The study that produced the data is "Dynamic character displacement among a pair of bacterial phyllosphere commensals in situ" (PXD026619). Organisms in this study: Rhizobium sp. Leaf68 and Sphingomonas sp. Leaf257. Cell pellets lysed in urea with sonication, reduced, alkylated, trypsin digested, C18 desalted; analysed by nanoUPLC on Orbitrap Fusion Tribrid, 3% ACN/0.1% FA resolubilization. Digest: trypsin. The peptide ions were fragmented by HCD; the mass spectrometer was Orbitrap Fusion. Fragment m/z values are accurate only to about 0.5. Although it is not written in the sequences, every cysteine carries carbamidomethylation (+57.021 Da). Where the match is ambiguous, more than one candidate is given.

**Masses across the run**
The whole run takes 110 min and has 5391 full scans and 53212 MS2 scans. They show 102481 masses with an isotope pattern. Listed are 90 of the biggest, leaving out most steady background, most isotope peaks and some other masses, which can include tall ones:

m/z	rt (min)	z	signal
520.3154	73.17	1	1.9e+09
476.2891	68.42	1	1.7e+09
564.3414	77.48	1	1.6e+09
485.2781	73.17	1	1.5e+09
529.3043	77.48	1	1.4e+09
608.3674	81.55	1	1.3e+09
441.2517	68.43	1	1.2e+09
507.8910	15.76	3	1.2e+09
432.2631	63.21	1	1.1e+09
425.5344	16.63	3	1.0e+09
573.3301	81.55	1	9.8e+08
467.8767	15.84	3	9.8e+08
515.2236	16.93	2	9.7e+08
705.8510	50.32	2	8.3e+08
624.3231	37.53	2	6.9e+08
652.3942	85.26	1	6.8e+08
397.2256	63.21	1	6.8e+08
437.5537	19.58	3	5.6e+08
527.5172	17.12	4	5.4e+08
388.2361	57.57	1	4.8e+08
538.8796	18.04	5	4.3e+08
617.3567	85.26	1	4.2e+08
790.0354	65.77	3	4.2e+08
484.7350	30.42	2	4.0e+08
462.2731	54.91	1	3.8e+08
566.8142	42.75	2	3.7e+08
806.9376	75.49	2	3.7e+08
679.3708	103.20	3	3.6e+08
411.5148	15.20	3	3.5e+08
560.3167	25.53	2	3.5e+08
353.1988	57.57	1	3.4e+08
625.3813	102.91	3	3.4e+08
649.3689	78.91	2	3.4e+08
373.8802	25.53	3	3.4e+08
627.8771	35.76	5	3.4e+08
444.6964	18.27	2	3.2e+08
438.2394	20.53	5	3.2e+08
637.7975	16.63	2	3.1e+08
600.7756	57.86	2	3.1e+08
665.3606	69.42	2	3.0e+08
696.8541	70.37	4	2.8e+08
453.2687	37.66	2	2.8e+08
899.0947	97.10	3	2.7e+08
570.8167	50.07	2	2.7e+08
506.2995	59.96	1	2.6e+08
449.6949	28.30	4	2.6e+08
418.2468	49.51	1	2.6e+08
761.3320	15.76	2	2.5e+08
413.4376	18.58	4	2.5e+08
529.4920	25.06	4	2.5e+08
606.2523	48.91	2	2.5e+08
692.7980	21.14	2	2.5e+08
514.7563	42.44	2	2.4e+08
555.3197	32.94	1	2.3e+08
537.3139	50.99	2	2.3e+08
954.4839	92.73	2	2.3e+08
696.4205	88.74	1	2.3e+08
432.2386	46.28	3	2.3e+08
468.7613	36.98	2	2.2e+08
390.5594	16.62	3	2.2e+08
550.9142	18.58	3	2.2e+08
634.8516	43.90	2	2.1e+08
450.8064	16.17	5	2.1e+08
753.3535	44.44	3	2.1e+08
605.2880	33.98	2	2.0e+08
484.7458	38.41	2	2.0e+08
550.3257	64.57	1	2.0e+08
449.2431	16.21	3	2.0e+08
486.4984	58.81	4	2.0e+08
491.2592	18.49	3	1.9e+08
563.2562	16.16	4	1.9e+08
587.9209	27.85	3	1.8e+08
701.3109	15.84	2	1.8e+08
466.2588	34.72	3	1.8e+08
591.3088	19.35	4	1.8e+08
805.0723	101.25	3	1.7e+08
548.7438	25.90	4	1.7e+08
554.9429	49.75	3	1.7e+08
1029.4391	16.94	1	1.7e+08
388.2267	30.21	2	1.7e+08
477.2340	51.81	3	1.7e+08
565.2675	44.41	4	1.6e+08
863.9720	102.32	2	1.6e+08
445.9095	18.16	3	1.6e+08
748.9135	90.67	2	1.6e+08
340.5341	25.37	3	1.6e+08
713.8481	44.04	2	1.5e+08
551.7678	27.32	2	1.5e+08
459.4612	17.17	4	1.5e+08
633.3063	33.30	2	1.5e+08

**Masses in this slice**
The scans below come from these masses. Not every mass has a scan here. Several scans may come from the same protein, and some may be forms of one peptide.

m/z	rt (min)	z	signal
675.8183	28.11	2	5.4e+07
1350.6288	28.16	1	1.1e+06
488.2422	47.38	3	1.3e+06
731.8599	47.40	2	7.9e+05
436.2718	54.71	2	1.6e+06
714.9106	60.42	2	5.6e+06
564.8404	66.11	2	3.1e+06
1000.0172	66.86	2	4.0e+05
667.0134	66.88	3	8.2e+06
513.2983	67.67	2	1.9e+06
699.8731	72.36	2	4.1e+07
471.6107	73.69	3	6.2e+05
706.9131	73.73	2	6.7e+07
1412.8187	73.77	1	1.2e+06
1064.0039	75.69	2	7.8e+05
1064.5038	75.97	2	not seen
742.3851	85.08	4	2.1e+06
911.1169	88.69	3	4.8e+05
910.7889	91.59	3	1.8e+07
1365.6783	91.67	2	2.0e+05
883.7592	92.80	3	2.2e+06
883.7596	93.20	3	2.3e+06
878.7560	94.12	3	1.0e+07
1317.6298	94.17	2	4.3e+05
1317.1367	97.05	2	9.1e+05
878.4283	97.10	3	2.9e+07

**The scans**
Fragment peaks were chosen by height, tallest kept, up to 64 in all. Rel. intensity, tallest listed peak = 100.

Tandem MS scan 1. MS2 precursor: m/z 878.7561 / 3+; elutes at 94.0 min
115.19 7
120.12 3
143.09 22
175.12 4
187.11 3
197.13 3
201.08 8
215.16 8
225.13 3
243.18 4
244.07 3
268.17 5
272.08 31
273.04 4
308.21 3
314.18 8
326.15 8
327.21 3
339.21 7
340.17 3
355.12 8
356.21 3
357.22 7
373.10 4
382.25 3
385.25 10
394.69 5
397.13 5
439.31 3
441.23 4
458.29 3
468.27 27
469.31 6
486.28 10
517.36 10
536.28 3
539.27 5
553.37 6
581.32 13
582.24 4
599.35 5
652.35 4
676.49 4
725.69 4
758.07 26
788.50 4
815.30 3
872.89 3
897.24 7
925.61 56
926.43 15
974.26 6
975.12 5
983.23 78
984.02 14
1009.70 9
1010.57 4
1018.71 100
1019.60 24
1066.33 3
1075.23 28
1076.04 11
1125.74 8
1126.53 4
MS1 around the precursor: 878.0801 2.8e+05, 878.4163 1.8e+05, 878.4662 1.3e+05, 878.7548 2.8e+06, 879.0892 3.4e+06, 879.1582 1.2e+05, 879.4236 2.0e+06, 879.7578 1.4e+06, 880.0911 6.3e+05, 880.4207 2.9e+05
Ranked matches: {"AAELTLAN(+0.98)GYDYFVMADRDTQLR": "probable, 90%"}
From: Lipoprotein (NS319_09615, A0A147HY85, Sphingomonas sanguinis)
Identified fragments:
175.12: y1
517.36: y4
788.50: y6
394.69: y6^2+
553.37: y9^2+
676.49: y11^2+
758.07: y12^2+
925.61: y15^2+
983.23: y16^2+
1018.71: y17^2+
1075.23: y18^2+
1125.74: y19^2+
143.09: b2
272.08: b3
385.25: b4
486.28: b5
599.35: b6
1009.70: y17-H2O^2+
468.27: b5-H2O
581.32: b6-H2O
652.35: b7-H2O
115.19: a2
357.22: a4
458.29: a5
120.12: immonium F
469.31: b5-H2O M+1
582.24: b6-H2O M+1

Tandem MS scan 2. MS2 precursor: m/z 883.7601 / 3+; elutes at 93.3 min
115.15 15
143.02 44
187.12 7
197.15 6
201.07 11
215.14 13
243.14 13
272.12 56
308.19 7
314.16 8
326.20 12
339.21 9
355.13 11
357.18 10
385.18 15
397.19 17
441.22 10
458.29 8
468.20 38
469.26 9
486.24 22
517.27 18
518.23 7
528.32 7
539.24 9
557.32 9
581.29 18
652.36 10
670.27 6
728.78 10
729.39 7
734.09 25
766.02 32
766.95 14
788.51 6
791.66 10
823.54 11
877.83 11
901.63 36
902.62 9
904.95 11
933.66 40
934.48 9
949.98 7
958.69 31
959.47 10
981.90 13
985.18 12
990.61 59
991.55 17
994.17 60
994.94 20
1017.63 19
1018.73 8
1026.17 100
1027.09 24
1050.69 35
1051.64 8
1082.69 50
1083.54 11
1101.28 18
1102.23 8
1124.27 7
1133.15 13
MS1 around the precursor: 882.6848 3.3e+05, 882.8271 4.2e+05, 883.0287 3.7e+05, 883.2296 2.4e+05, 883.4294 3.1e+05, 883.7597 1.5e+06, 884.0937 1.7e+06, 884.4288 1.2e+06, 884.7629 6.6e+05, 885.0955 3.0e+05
Relative to scan 1, the neutral mass is about 15.01 Da heavier. Shared peaks include scan 1's b2, b3, b4, b5, y4 and y6. Moved by the same mass, divided by the ion's charge: that scan's y12^2+ to 766.02, y16^2+ to 990.61, y17^2+ to 1026.17, y18^2+ to 1082.69, y19^2+ to 1133.15.
Ranked matches: {"AAELTLANGYDYFVM(+15.99)ADRDTQLR": "secure, 99%"}
From: Lipoprotein (NS319_09615, A0A147HY85, Sphingomonas sanguinis)
Identified fragments:
517.27: y4
788.51: y6
766.02: y12^2+
823.54: y13^2+
904.95: y14^2+
933.66: y15^2+
990.61: y16^2+
1026.17: y17^2+
1082.69: y18^2+
1133.15: y19^2+
143.02: b2
272.12: b3
385.18: b4
486.24: b5
670.27: b7
468.20: b5-H2O
581.29: b6-H2O
652.36: b7-H2O
115.15: a2
357.18: a4
877.83: precursor-H2O^3+
469.26: b5-H2O M+1
518.23: y4 M+1

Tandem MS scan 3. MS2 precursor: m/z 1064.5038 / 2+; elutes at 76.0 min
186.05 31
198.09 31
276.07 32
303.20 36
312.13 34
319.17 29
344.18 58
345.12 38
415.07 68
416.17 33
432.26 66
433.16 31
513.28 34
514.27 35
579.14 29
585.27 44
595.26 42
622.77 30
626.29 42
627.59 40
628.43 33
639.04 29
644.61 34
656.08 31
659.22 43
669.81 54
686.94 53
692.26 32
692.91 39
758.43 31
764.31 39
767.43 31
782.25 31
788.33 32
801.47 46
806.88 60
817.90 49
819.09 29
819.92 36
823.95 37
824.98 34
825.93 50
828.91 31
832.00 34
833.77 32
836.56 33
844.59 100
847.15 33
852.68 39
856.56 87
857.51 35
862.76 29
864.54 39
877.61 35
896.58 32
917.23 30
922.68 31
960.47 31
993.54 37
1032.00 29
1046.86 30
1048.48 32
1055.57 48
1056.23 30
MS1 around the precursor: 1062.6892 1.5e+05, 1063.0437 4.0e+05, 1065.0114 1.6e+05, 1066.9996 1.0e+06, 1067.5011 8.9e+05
Ranked matches: {"DTSFQLGQVASPDDAYLGSR with an M+1 precursor": "favoured, 80%", "something else": "outside chance, 20%"}
From: Cystathionine beta-lyase (metC, A0ABU5LQU8, Sphingomonas sanguinis), if the peptide is right
Identified fragments:
319.17: y3
432.26: y4
595.26: y5
896.58: y8
993.54: y9
579.14: b5
692.26: b6
276.07: a3

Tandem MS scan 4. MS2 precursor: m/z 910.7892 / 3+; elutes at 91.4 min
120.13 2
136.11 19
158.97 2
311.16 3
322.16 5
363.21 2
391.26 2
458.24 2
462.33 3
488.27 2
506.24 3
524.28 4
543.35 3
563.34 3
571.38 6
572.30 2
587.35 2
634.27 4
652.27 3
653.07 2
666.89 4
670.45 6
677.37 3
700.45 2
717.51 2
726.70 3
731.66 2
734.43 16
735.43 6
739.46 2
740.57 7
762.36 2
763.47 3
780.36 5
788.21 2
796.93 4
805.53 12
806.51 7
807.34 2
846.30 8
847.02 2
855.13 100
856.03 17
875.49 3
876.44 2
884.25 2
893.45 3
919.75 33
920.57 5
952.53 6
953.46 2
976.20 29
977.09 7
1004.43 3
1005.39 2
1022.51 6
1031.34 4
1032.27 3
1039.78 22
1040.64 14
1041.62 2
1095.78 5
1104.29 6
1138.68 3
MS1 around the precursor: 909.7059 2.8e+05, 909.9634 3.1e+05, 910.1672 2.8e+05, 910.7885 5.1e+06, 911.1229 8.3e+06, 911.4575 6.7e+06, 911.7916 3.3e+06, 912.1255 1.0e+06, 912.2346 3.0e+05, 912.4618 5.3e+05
Ranked matches: {"TGYSDQQLEPGRFIVSFAGNTVTSR": "secure, 99%"}
From: Lipoprotein (NS319_09615, A0A147HY85, Sphingomonas sanguinis)
Identified fragments:
363.21: y3
462.33: y4
563.34: y5
677.37: y6
734.43: y7
805.53: y8
952.53: y9
1138.68: y11
855.13: y16^2+
919.75: y17^2+
976.20: y18^2+
1104.29: y20^2+
322.16: b3
524.28: b5
652.27: b6
780.36: b7
893.45: b8
666.89: b12^2+
740.57: b13^2+
796.93: b14^2+
506.24: b5-H2O
634.27: b6-H2O
762.36: b7-H2O
875.49: b8-H2O
1004.43: b9-H2O
846.30: b15^2+ or y16-H2O^2+
1039.78: y19^2+ or y10
120.13: immonium F
136.11: immonium Y
735.43: y7 M+1
953.46: y9 M+1

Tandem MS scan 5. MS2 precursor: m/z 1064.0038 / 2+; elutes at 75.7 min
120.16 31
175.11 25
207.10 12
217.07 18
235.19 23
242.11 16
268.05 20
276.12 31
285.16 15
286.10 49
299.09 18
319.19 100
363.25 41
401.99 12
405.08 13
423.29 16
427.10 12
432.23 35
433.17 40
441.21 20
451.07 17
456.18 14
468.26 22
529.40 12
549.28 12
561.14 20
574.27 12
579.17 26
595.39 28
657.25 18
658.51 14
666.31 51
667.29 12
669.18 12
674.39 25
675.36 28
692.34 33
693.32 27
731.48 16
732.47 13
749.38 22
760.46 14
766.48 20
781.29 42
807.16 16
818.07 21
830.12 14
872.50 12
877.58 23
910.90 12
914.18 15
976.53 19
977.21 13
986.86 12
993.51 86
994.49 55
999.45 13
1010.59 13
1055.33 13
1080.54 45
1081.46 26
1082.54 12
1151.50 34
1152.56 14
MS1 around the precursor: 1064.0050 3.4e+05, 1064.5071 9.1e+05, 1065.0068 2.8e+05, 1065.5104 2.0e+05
Ranked matches: {"DTSFQLGQVASPDDAYLGSR": "secure, 99%"}
From: Cystathionine beta-lyase (metC, A0ABU5LQU8, Sphingomonas sanguinis)
Identified fragments:
175.11: y1
319.19: y3
432.23: y4
595.39: y5
666.31: y6
781.29: y7
993.51: y9
1080.54: y10
1151.50: y11
217.07: b2
451.07: b4
579.17: b5
692.34: b6
749.38: b7
976.53: b9
286.10: b3-H2O
433.17: b4-H2O
674.39: b6-H2O
675.36: b6-NH3
276.12: a3
423.29: a4
120.16: immonium F
667.29: y6 M+1
994.49: y9 M+1
1081.46: y10 M+1
1152.56: y11 M+1

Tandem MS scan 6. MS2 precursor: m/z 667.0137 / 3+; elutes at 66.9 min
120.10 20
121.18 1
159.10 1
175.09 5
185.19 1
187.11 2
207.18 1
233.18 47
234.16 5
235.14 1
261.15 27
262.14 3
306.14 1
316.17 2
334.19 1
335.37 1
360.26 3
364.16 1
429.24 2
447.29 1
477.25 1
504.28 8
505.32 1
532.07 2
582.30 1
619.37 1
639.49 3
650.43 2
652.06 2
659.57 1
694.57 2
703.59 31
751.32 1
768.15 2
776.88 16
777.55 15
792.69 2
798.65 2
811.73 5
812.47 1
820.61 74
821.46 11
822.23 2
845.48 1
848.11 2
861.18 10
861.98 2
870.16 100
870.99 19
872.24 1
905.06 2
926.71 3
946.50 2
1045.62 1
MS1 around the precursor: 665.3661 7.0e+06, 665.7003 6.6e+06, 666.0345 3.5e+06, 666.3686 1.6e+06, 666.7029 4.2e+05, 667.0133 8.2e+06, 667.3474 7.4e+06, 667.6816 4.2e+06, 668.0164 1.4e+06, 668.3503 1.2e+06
Ranked matches: {"FIVSFAGNTVTSRDTVER": "secure, 99%"}
From: Lipoprotein (NS319_09615, A0A147HY85, Sphingomonas sanguinis)
Identified fragments:
175.09: y1
504.28: y4
532.07: y9^2+
639.49: y11^2+
703.59: y13^2+
776.88: y14^2+
820.61: y15^2+
870.16: y16^2+
926.71: y17^2+
261.15: b2
360.26: b3
946.50: y8-NH3
861.18: y16-H2O^2+
429.24: b4-H2O
233.18: a2
120.10: immonium F
505.32: y4 M+1

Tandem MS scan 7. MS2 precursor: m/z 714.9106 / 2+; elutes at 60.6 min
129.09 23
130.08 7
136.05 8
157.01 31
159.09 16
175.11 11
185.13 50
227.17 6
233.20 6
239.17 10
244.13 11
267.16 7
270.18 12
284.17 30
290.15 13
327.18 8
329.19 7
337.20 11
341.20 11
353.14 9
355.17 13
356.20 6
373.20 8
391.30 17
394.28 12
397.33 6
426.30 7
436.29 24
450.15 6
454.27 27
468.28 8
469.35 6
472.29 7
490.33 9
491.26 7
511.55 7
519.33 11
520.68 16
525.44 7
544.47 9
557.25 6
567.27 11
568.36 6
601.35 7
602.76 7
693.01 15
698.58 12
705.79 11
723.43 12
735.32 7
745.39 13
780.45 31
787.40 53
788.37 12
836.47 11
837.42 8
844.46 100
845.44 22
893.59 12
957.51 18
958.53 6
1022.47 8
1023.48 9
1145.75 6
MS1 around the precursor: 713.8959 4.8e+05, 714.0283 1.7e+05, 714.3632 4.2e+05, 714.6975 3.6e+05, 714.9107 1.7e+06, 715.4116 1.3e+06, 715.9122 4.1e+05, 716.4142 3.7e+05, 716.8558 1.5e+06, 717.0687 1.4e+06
Ranked matches: {"AIVSTIGPTVVM(+15.99)PK": "secure, 99%"}
From: Lipoprotein (NS319_09615, A0A147HY85, Sphingomonas sanguinis)
Identified fragments:
244.13: y2
391.30: y3
490.33: y4
787.40: y7
394.28: y7^2+
844.46: y8
957.51: y9
1145.75: y11
185.13: b2
284.17: b3
129.09: y1-H2O
227.17: y2-NH3
373.20: y3-H2O
267.16: b3-NH3
353.14: b4-H2O
454.27: b5-H2O
567.27: b6-H2O
157.01: a2
557.25: a6
705.79: precursor-H2O^2+
788.37: y7 M+1
845.44: y8 M+1
958.53: y9 M+1

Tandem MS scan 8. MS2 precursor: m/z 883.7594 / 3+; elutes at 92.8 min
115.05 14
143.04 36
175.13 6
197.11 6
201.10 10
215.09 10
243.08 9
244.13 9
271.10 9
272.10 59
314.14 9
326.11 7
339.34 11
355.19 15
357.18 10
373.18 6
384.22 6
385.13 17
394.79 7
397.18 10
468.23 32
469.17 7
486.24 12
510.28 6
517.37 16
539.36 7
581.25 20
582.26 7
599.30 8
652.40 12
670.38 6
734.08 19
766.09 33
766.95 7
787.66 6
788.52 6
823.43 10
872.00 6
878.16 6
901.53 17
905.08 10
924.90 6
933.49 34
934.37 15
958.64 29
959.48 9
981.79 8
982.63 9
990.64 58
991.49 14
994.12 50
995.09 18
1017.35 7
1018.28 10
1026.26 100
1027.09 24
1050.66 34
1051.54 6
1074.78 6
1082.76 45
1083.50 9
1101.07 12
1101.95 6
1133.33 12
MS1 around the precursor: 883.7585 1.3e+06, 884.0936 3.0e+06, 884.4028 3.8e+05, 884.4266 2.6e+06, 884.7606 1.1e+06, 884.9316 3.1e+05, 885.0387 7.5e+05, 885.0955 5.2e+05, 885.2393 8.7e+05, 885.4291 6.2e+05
The same precursor as scan 2. Recurring here: scan 2's y6, y12^2+, y14^2+, y15^2+, y16^2+, y17^2+, y18^2+ and y19^2+.
Ranked matches: {"AAELTLANGYDYFVM(+15.99)ADRDTQLR": "secure, 99%"}
From: Lipoprotein (NS319_09615, A0A147HY85, Sphingomonas sanguinis)
Identified fragments:
175.13: y1
517.37: y4
788.52: y6
394.79: y6^2+
766.09: y12^2+
905.08: y14^2+
933.49: y15^2+
990.64: y16^2+
1026.26: y17^2+
1082.76: y18^2+
1133.33: y19^2+
143.04: b2
272.10: b3
385.13: b4
486.24: b5
599.30: b6
670.38: b7
271.10: y2-NH3
468.23: b5-H2O
581.25: b6-H2O
652.40: b7-H2O
115.05: a2
244.13: a3
357.18: a4
823.43: b9-H2O or y13^2+
469.17: b5-H2O M+1
582.26: b6-H2O M+1

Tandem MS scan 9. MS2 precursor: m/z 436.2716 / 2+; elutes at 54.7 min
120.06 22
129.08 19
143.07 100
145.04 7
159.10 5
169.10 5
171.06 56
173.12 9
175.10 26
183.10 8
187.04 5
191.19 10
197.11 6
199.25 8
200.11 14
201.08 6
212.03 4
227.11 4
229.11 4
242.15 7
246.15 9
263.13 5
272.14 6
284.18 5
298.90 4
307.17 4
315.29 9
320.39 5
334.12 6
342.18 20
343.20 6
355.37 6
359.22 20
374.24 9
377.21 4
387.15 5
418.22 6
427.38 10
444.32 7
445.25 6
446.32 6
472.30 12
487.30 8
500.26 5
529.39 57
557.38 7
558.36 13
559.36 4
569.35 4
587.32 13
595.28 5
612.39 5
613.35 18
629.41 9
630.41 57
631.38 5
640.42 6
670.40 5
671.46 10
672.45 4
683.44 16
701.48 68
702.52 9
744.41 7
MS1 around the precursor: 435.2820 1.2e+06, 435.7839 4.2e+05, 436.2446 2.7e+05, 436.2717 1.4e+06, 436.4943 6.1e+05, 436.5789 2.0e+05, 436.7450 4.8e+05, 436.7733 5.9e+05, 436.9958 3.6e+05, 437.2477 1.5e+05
Ranked matches: {"GLATGLLAR": "secure, 99%"}
From: Cystathionine beta-lyase (metC, A0ABU5LQU8, Sphingomonas sanguinis)
Identified fragments:
175.10: y1
246.15: y2
359.22: y3
472.30: y4
529.39: y5
630.41: y6
701.48: y7
171.06: b2
242.15: b3
343.20: b4
229.11: y2-NH3
612.39: y6-H2O
613.35: y6-NH3
683.44: y7-H2O
143.07: a2
342.18: y3-NH3 or y7-H2O^2+
427.38: precursor-H2O^2+
631.38: y6 M+1
702.52: y7 M+1

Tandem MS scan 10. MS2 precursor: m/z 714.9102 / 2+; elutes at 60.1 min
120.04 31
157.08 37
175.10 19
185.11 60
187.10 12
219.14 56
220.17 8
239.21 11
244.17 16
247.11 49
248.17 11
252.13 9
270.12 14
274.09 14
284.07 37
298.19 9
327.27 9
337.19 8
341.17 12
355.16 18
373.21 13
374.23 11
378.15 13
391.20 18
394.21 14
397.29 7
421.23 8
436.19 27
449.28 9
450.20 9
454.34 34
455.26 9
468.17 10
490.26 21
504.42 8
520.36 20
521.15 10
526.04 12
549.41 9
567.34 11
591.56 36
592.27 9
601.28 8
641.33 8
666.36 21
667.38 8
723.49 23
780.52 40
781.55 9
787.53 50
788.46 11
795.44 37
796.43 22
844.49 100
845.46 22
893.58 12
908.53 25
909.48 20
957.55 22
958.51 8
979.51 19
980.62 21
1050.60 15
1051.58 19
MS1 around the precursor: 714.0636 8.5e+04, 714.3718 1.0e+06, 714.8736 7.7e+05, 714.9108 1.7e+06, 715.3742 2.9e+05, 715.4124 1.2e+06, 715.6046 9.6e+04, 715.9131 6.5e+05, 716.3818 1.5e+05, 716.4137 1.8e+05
Same precursor as scan 7 and at about the same time. Shared peaks include scan 7's b3, y2, y3, y4, y7, y7^2+, y8 and y9.
Ranked matches: {"AIVSTIGPTVVM(+15.99)PK": "secure, 99%"}
From: Lipoprotein (NS319_09615, A0A147HY85, Sphingomonas sanguinis)
Identified fragments:
244.17: y2
391.20: y3
490.26: y4
787.53: y7
394.21: y7^2+
844.49: y8
957.55: y9
185.11: b2
284.07: b3
373.21: y3-H2O
454.34: b5-H2O
567.34: b6-H2O
157.08: a2
455.26: b5-H2O M+1
788.46: y7 M+1
845.46: y8 M+1
958.51: y9 M+1

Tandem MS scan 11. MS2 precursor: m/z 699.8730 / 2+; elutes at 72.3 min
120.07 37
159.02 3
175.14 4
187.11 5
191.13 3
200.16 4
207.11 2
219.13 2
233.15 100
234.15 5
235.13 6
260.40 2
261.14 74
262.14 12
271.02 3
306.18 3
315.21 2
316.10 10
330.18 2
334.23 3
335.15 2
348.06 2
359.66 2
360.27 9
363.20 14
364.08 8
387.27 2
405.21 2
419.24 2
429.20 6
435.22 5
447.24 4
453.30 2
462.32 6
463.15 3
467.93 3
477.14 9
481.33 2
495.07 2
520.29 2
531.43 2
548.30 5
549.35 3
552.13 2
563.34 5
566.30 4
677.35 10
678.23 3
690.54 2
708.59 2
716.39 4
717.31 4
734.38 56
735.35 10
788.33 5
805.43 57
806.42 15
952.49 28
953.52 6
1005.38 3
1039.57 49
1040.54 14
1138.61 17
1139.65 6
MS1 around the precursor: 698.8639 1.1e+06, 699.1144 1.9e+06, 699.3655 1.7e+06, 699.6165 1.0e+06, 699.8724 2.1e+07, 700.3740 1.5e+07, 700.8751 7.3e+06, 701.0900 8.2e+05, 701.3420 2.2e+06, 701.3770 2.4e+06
Against scan 6, the neutral mass is about 600.29 Da lighter. Recurring here: scan 6's b2, b3 and y1. Shifted by that mass, divided by the ion's charge: that scan's y14^2+ to 477.14 (y9^2+ here).
Ranked matches: {"FIVSFAGNTVTSR": "secure, 99%"}
From: Lipoprotein (NS319_09615, A0A147HY85, Sphingomonas sanguinis)
Identified fragments:
175.14: y1
262.14: y2
363.20: y3
462.32: y4
563.34: y5
677.35: y6
734.38: y7
805.43: y8
952.49: y9
477.14: y9^2+
1039.57: y10
1138.61: y11
261.14: b2
360.27: b3
447.24: b4
716.39: y7-H2O
717.31: y7-NH3
788.33: y8-NH3
429.20: b4-H2O
233.15: a2
419.24: a4
566.30: a5
678.23: y6 M+1
735.35: y7 M+1
806.42: y8 M+1
953.52: y9 M+1
1040.54: y10 M+1
1139.65: y11 M+1

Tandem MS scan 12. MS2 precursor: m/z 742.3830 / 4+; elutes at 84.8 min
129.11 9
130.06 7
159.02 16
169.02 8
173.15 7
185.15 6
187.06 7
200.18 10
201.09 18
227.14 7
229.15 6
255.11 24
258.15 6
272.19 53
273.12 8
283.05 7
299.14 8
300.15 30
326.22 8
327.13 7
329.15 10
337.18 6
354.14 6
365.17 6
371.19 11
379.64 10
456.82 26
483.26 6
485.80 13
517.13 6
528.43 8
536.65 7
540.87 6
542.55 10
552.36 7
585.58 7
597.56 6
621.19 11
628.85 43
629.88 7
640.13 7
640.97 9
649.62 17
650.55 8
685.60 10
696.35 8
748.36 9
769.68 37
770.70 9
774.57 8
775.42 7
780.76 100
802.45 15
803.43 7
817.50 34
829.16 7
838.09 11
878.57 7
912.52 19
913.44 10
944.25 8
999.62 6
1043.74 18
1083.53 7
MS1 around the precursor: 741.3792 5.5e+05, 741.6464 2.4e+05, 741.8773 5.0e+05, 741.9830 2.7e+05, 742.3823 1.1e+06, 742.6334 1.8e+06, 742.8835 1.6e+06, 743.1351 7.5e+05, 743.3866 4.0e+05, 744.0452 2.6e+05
Ranked matches: {"WLAEQPGVAQVLHPALPSCPGHEVFAR": "secure, 99%"}
From: Cystathionine beta-lyase (metC, A0ABU5LQU8, Sphingomonas sanguinis)
Identified fragments:
621.19: y5
379.64: y6^2+
912.52: y8
456.82: y8^2+
628.85: y11^2+
685.60: y12^2+
769.68: y14^2+
838.09: y15^2+
944.25: y17^2+
1043.74: y19^2+
696.35: y19^3+
748.36: y21^3+
780.76: y22^3+
300.15: b2
371.19: b3
229.15: y2-NH3
272.19: a2
159.02: immonium W
913.44: y8 M+1

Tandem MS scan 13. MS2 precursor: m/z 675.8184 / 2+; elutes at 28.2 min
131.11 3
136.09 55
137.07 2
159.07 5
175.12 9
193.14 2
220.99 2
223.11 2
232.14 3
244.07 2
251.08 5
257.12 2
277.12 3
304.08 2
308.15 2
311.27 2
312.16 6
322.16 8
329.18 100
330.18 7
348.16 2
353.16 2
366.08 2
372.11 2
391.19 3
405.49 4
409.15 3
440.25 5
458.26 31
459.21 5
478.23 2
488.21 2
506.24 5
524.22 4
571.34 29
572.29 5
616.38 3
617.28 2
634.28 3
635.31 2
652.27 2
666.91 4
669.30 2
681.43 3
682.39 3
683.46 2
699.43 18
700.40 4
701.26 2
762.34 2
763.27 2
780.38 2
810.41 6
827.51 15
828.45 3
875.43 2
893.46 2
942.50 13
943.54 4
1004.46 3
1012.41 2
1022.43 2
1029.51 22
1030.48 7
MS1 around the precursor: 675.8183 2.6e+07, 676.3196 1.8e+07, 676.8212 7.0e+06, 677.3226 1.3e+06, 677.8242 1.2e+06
Relative to scan 4, the neutral mass is about 1379.72 Da lighter. Shared peaks include that scan's b3, b5, b6, b7 and b8.
Ranked matches: {"TGYSDQQLEPGR": "secure, 99%"}
From: Lipoprotein (NS319_09615, A0A147HY85, Sphingomonas sanguinis)
Identified fragments:
175.12: y1
232.14: y2
329.18: y3
458.26: y4
571.34: y5
699.43: y6
827.51: y7
942.50: y8
1029.51: y9
159.07: b2
322.16: b3
409.15: b4
524.22: b5
652.27: b6
780.38: b7
893.46: b8
1022.43: b9
312.16: y3-NH3
440.25: y4-H2O
681.43: y6-H2O
682.39: y6-NH3
810.41: y7-NH3
1012.41: y9-NH3
391.19: b4-H2O
506.24: b5-H2O
634.28: b6-H2O
762.34: b7-H2O
875.43: b8-H2O
1004.46: b9-H2O
131.11: a2
666.91: precursor-H2O^2+
136.09: immonium Y
459.21: y4 M+1
572.29: y5 M+1
683.46: y6-NH3 M+1
700.40: y6 M+1
828.45: y7 M+1
943.54: y8 M+1
1030.48: y9 M+1

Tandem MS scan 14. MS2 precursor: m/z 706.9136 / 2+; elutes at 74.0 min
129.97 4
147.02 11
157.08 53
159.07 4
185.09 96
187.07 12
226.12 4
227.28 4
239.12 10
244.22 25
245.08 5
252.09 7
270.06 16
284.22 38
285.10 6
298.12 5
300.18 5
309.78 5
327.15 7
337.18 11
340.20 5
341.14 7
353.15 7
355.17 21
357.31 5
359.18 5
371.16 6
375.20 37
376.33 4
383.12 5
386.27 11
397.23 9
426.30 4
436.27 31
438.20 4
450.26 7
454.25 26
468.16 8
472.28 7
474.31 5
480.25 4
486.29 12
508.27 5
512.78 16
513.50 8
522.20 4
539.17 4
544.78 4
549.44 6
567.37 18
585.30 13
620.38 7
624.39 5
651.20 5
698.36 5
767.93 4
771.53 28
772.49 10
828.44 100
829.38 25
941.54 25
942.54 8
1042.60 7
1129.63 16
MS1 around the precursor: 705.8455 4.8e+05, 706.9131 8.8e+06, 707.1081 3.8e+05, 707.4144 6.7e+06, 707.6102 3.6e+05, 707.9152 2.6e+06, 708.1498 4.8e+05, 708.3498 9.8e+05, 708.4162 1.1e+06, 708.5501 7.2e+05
Relative to scan 10, this peptide measures about 15.99 Da lighter. Shared peaks include scan 10's b2, b3 and y2. Shifted by that mass, divided by the ion's charge: that scan's y3 to 375.20, y4 to 474.31, y7 to 771.53, y7^2+ to 386.27, y8 to 828.44.
Ranked matches: {"AIVSTIGPTVVMPK": "secure, 99%"}
From: Lipoprotein (NS319_09615, A0A147HY85, Sphingomonas sanguinis)
Identified fragments:
147.02: y1
244.22: y2
375.20: y3
474.31: y4
771.53: y7
386.27: y7^2+
828.44: y8
941.54: y9
1042.60: y10
1129.63: y11
185.09: b2
284.22: b3
371.16: b4
472.28: b5
585.30: b6
226.12: y2-H2O
512.78: y10-H2O^2+
353.15: b4-H2O
454.25: b5-H2O
567.37: b6-H2O
624.39: b7-H2O
157.08: a2
376.33: y3 M+1
772.49: y7 M+1
829.38: y8 M+1
942.54: y9 M+1

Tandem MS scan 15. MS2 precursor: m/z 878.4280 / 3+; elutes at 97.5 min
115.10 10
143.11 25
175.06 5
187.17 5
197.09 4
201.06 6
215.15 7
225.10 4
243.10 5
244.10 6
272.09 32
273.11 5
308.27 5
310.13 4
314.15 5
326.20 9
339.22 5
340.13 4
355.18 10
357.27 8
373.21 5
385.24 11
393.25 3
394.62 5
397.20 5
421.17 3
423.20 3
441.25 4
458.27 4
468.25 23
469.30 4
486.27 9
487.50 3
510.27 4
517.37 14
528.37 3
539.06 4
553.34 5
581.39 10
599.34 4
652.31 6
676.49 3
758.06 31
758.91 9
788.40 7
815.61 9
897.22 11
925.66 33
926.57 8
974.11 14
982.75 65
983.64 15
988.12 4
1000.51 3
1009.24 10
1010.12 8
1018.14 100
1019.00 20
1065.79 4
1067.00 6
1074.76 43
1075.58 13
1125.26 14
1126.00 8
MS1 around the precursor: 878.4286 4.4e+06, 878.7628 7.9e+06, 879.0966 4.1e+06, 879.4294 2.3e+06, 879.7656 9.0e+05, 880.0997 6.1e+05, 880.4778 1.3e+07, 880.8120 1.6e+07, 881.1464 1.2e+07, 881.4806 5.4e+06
Relative to scan 1, the neutral mass is about 0.98 Da lighter. Recurring here: that scan's y6, y9^2+, y11^2+, y12^2+, y15^2+, y16^2+, y18^2+ and y19^2+.
Ranked matches: {"AAELTLANGYDYFVMADRDTQLR": "secure, 99%"}
From: Lipoprotein (NS319_09615, A0A147HY85, Sphingomonas sanguinis)
Identified fragments:
175.06: y1
517.37: y4
788.40: y6
553.34: y9^2+
676.49: y11^2+
758.06: y12^2+
815.61: y13^2+
897.22: y14^2+
925.66: y15^2+
982.75: y16^2+
1018.14: y17^2+
1074.76: y18^2+
1125.26: y19^2+
143.11: b2
272.09: b3
385.24: b4
486.27: b5
599.34: b6
468.25: b5-H2O
581.39: b6-H2O
652.31: b7-H2O
115.10: a2
244.10: a3
357.27: a4
458.27: a5
469.30: b5-H2O M+1

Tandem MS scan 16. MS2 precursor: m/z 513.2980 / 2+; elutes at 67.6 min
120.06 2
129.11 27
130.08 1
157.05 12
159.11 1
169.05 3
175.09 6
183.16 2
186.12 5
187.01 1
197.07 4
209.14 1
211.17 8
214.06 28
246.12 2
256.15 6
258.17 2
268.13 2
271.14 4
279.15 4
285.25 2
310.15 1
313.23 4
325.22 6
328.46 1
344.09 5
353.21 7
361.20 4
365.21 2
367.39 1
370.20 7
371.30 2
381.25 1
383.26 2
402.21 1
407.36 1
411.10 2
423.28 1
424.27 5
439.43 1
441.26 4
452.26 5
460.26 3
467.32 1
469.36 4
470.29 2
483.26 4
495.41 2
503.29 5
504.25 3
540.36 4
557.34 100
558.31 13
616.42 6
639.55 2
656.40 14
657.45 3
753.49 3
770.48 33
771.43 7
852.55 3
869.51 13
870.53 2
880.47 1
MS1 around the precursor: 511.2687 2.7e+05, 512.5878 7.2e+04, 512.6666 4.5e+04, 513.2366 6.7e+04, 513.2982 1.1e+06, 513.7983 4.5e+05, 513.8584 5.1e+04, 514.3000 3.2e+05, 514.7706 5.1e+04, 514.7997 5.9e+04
Ranked matches: {"GVVNVPVWR": "secure, 99%"}
From: Cystathionine beta-lyase (metC, A0ABU5LQU8, Sphingomonas sanguinis)
Identified fragments:
175.09: y1
361.20: y2
460.26: y3
557.34: y4
279.15: y4^2+
656.40: y5
770.48: y6
869.51: y7
157.05: b2
256.15: b3
370.20: b4
469.36: b5
344.09: y2-NH3
540.36: y4-NH3
753.49: y6-NH3
852.55: y7-NH3
353.21: b4-NH3
452.26: b5-NH3
129.11: a2
441.26: a5
371.30: b4 M+1
470.29: b5 M+1
558.31: y4 M+1
657.45: y5 M+1
771.43: y6 M+1
870.53: y7 M+1

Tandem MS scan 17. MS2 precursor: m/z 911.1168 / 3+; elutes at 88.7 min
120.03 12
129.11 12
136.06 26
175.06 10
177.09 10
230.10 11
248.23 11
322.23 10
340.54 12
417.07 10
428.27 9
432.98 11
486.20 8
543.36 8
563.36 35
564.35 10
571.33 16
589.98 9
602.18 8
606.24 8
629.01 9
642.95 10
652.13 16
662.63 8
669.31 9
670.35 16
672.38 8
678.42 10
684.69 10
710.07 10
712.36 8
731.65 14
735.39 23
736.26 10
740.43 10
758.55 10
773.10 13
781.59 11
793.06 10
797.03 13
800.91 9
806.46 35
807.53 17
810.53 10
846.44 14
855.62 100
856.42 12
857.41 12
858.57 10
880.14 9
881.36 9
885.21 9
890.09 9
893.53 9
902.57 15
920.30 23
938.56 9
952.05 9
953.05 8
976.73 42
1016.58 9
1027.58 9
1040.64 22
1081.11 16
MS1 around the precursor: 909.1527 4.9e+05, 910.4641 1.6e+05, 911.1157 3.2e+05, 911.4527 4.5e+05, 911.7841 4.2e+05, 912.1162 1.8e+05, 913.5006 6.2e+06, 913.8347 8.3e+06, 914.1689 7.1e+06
Against scan 4, this peptide measures about 0.98 Da heavier. Recurring here: scan 4's b3, b8, b13^2+, b14^2+, y5 and y16^2+.
Ranked matches: {"TGYSDQQLEPGRFIVSFAGN(+0.98)TVTSR": "probable, 95%"}
From: Lipoprotein (NS319_09615, A0A147HY85, Sphingomonas sanguinis)
Identified fragments:
175.06: y1
563.36: y5
678.42: y6
735.39: y7
806.46: y8
855.62: y16^2+
920.30: y17^2+
976.73: y18^2+
322.23: b3
893.53: b8
740.43: b13^2+
797.03: b14^2+
890.09: b16^2+
1027.58: b19^2+
846.44: b15^2+ or y16-H2O^2+
1040.64: y19^2+ or y10
120.03: immonium F
136.06: immonium Y
564.35: y5 M+1
736.26: y7 M+1
807.53: y8 M+1

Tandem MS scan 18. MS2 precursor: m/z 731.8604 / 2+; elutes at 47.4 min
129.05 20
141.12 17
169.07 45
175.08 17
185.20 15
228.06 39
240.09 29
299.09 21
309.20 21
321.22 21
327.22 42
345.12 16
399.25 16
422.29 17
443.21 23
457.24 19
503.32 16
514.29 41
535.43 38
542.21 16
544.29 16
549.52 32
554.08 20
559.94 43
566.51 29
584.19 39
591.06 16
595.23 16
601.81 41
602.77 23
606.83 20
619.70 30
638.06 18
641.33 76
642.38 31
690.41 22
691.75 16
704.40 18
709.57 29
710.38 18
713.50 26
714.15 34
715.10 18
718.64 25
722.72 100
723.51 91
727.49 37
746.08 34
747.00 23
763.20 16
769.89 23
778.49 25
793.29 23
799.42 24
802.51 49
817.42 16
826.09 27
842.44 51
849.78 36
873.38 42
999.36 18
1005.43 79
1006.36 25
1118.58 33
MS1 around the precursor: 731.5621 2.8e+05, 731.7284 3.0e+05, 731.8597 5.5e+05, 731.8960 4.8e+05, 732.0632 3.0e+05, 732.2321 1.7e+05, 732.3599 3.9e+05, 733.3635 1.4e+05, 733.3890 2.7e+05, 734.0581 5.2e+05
Ranked matches: {"GSTVLYDNVAHMR": "probable, 95%"}
From: Cystathionine beta-lyase (metC, A0ABU5LQU8, Sphingomonas sanguinis)
Identified fragments:
175.08: y1
443.21: y3
514.29: y4
727.49: y6
842.44: y7
1005.43: y8
503.32: y8^2+
1118.58: y9
559.94: y9^2+
345.12: b4
228.06: b3-H2O
327.22: b4-H2O
722.72: precursor-H2O^2+
1006.36: y8 M+1

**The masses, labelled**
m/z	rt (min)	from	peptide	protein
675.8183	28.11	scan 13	TGYSDQQLEPGR	Lipoprotein (A0A147HY85)
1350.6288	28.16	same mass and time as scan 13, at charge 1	TGYSDQQLEPGR	Lipoprotein (A0A147HY85)
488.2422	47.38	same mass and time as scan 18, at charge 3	GSTVLYDNVAHMR	metC
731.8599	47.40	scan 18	GSTVLYDNVAHMR	metC
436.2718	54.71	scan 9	GLATGLLAR	metC
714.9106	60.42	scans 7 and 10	AIVSTIGPTVVM(+15.99)PK	Lipoprotein (A0A147HY85)
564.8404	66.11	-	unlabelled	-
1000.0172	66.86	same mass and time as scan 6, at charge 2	FIVSFAGNTVTSRDTVER	Lipoprotein (A0A147HY85)
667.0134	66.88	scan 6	FIVSFAGNTVTSRDTVER	Lipoprotein (A0A147HY85)
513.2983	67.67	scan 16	GVVNVPVWR	metC
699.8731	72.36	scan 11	FIVSFAGNTVTSR	Lipoprotein (A0A147HY85)
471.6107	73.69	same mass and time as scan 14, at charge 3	AIVSTIGPTVVMPK	Lipoprotein (A0A147HY85)
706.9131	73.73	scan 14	AIVSTIGPTVVMPK	Lipoprotein (A0A147HY85)
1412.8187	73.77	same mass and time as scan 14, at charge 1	AIVSTIGPTVVMPK	Lipoprotein (A0A147HY85)
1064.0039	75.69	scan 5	DTSFQLGQVASPDDAYLGSR	metC
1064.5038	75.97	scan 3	DTSFQLGQVASPDDAYLGSR with an M+1 precursor (uncertain)	metC, if the peptide is right
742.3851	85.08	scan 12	WLAEQPGVAQVLHPALPSCPGHEVFAR	metC
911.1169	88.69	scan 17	TGYSDQQLEPGRFIVSFAGN(+0.98)TVTSR	Lipoprotein (A0A147HY85)
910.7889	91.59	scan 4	TGYSDQQLEPGRFIVSFAGNTVTSR	Lipoprotein (A0A147HY85)
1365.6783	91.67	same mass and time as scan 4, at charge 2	TGYSDQQLEPGRFIVSFAGNTVTSR	Lipoprotein (A0A147HY85)
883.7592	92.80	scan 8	AAELTLANGYDYFVM(+15.99)ADRDTQLR	Lipoprotein (A0A147HY85)
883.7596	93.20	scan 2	AAELTLANGYDYFVM(+15.99)ADRDTQLR	Lipoprotein (A0A147HY85)
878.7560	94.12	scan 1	AAELTLAN(+0.98)GYDYFVMADRDTQLR	Lipoprotein (A0A147HY85)
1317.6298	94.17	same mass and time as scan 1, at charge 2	AAELTLAN(+0.98)GYDYFVMADRDTQLR	Lipoprotein (A0A147HY85)
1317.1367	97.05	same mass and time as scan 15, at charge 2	AAELTLANGYDYFVMADRDTQLR	Lipoprotein (A0A147HY85)
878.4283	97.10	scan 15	AAELTLANGYDYFVMADRDTQLR	Lipoprotein (A0A147HY85)

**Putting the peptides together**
- Scans 1, 2, 4, 6, 7, 8, 10, 11, 13, 14, 15 and 17: 6 peptides of Lipoprotein (NS319_09615, A0A147HY85, Sphingomonas sanguinis). These scans cover residues 41-70, 76-98 and 182-195 of its 195 residues.
- Scans 5, 9, 12, 16 and 18: 5 peptides of Cystathionine beta-lyase (metC, A0ABU5LQU8, Sphingomonas sanguinis). These scans cover residues 26-47, 121-129, 238-257 and 279-305 of its 398 residues. Scan 3 may belong here too.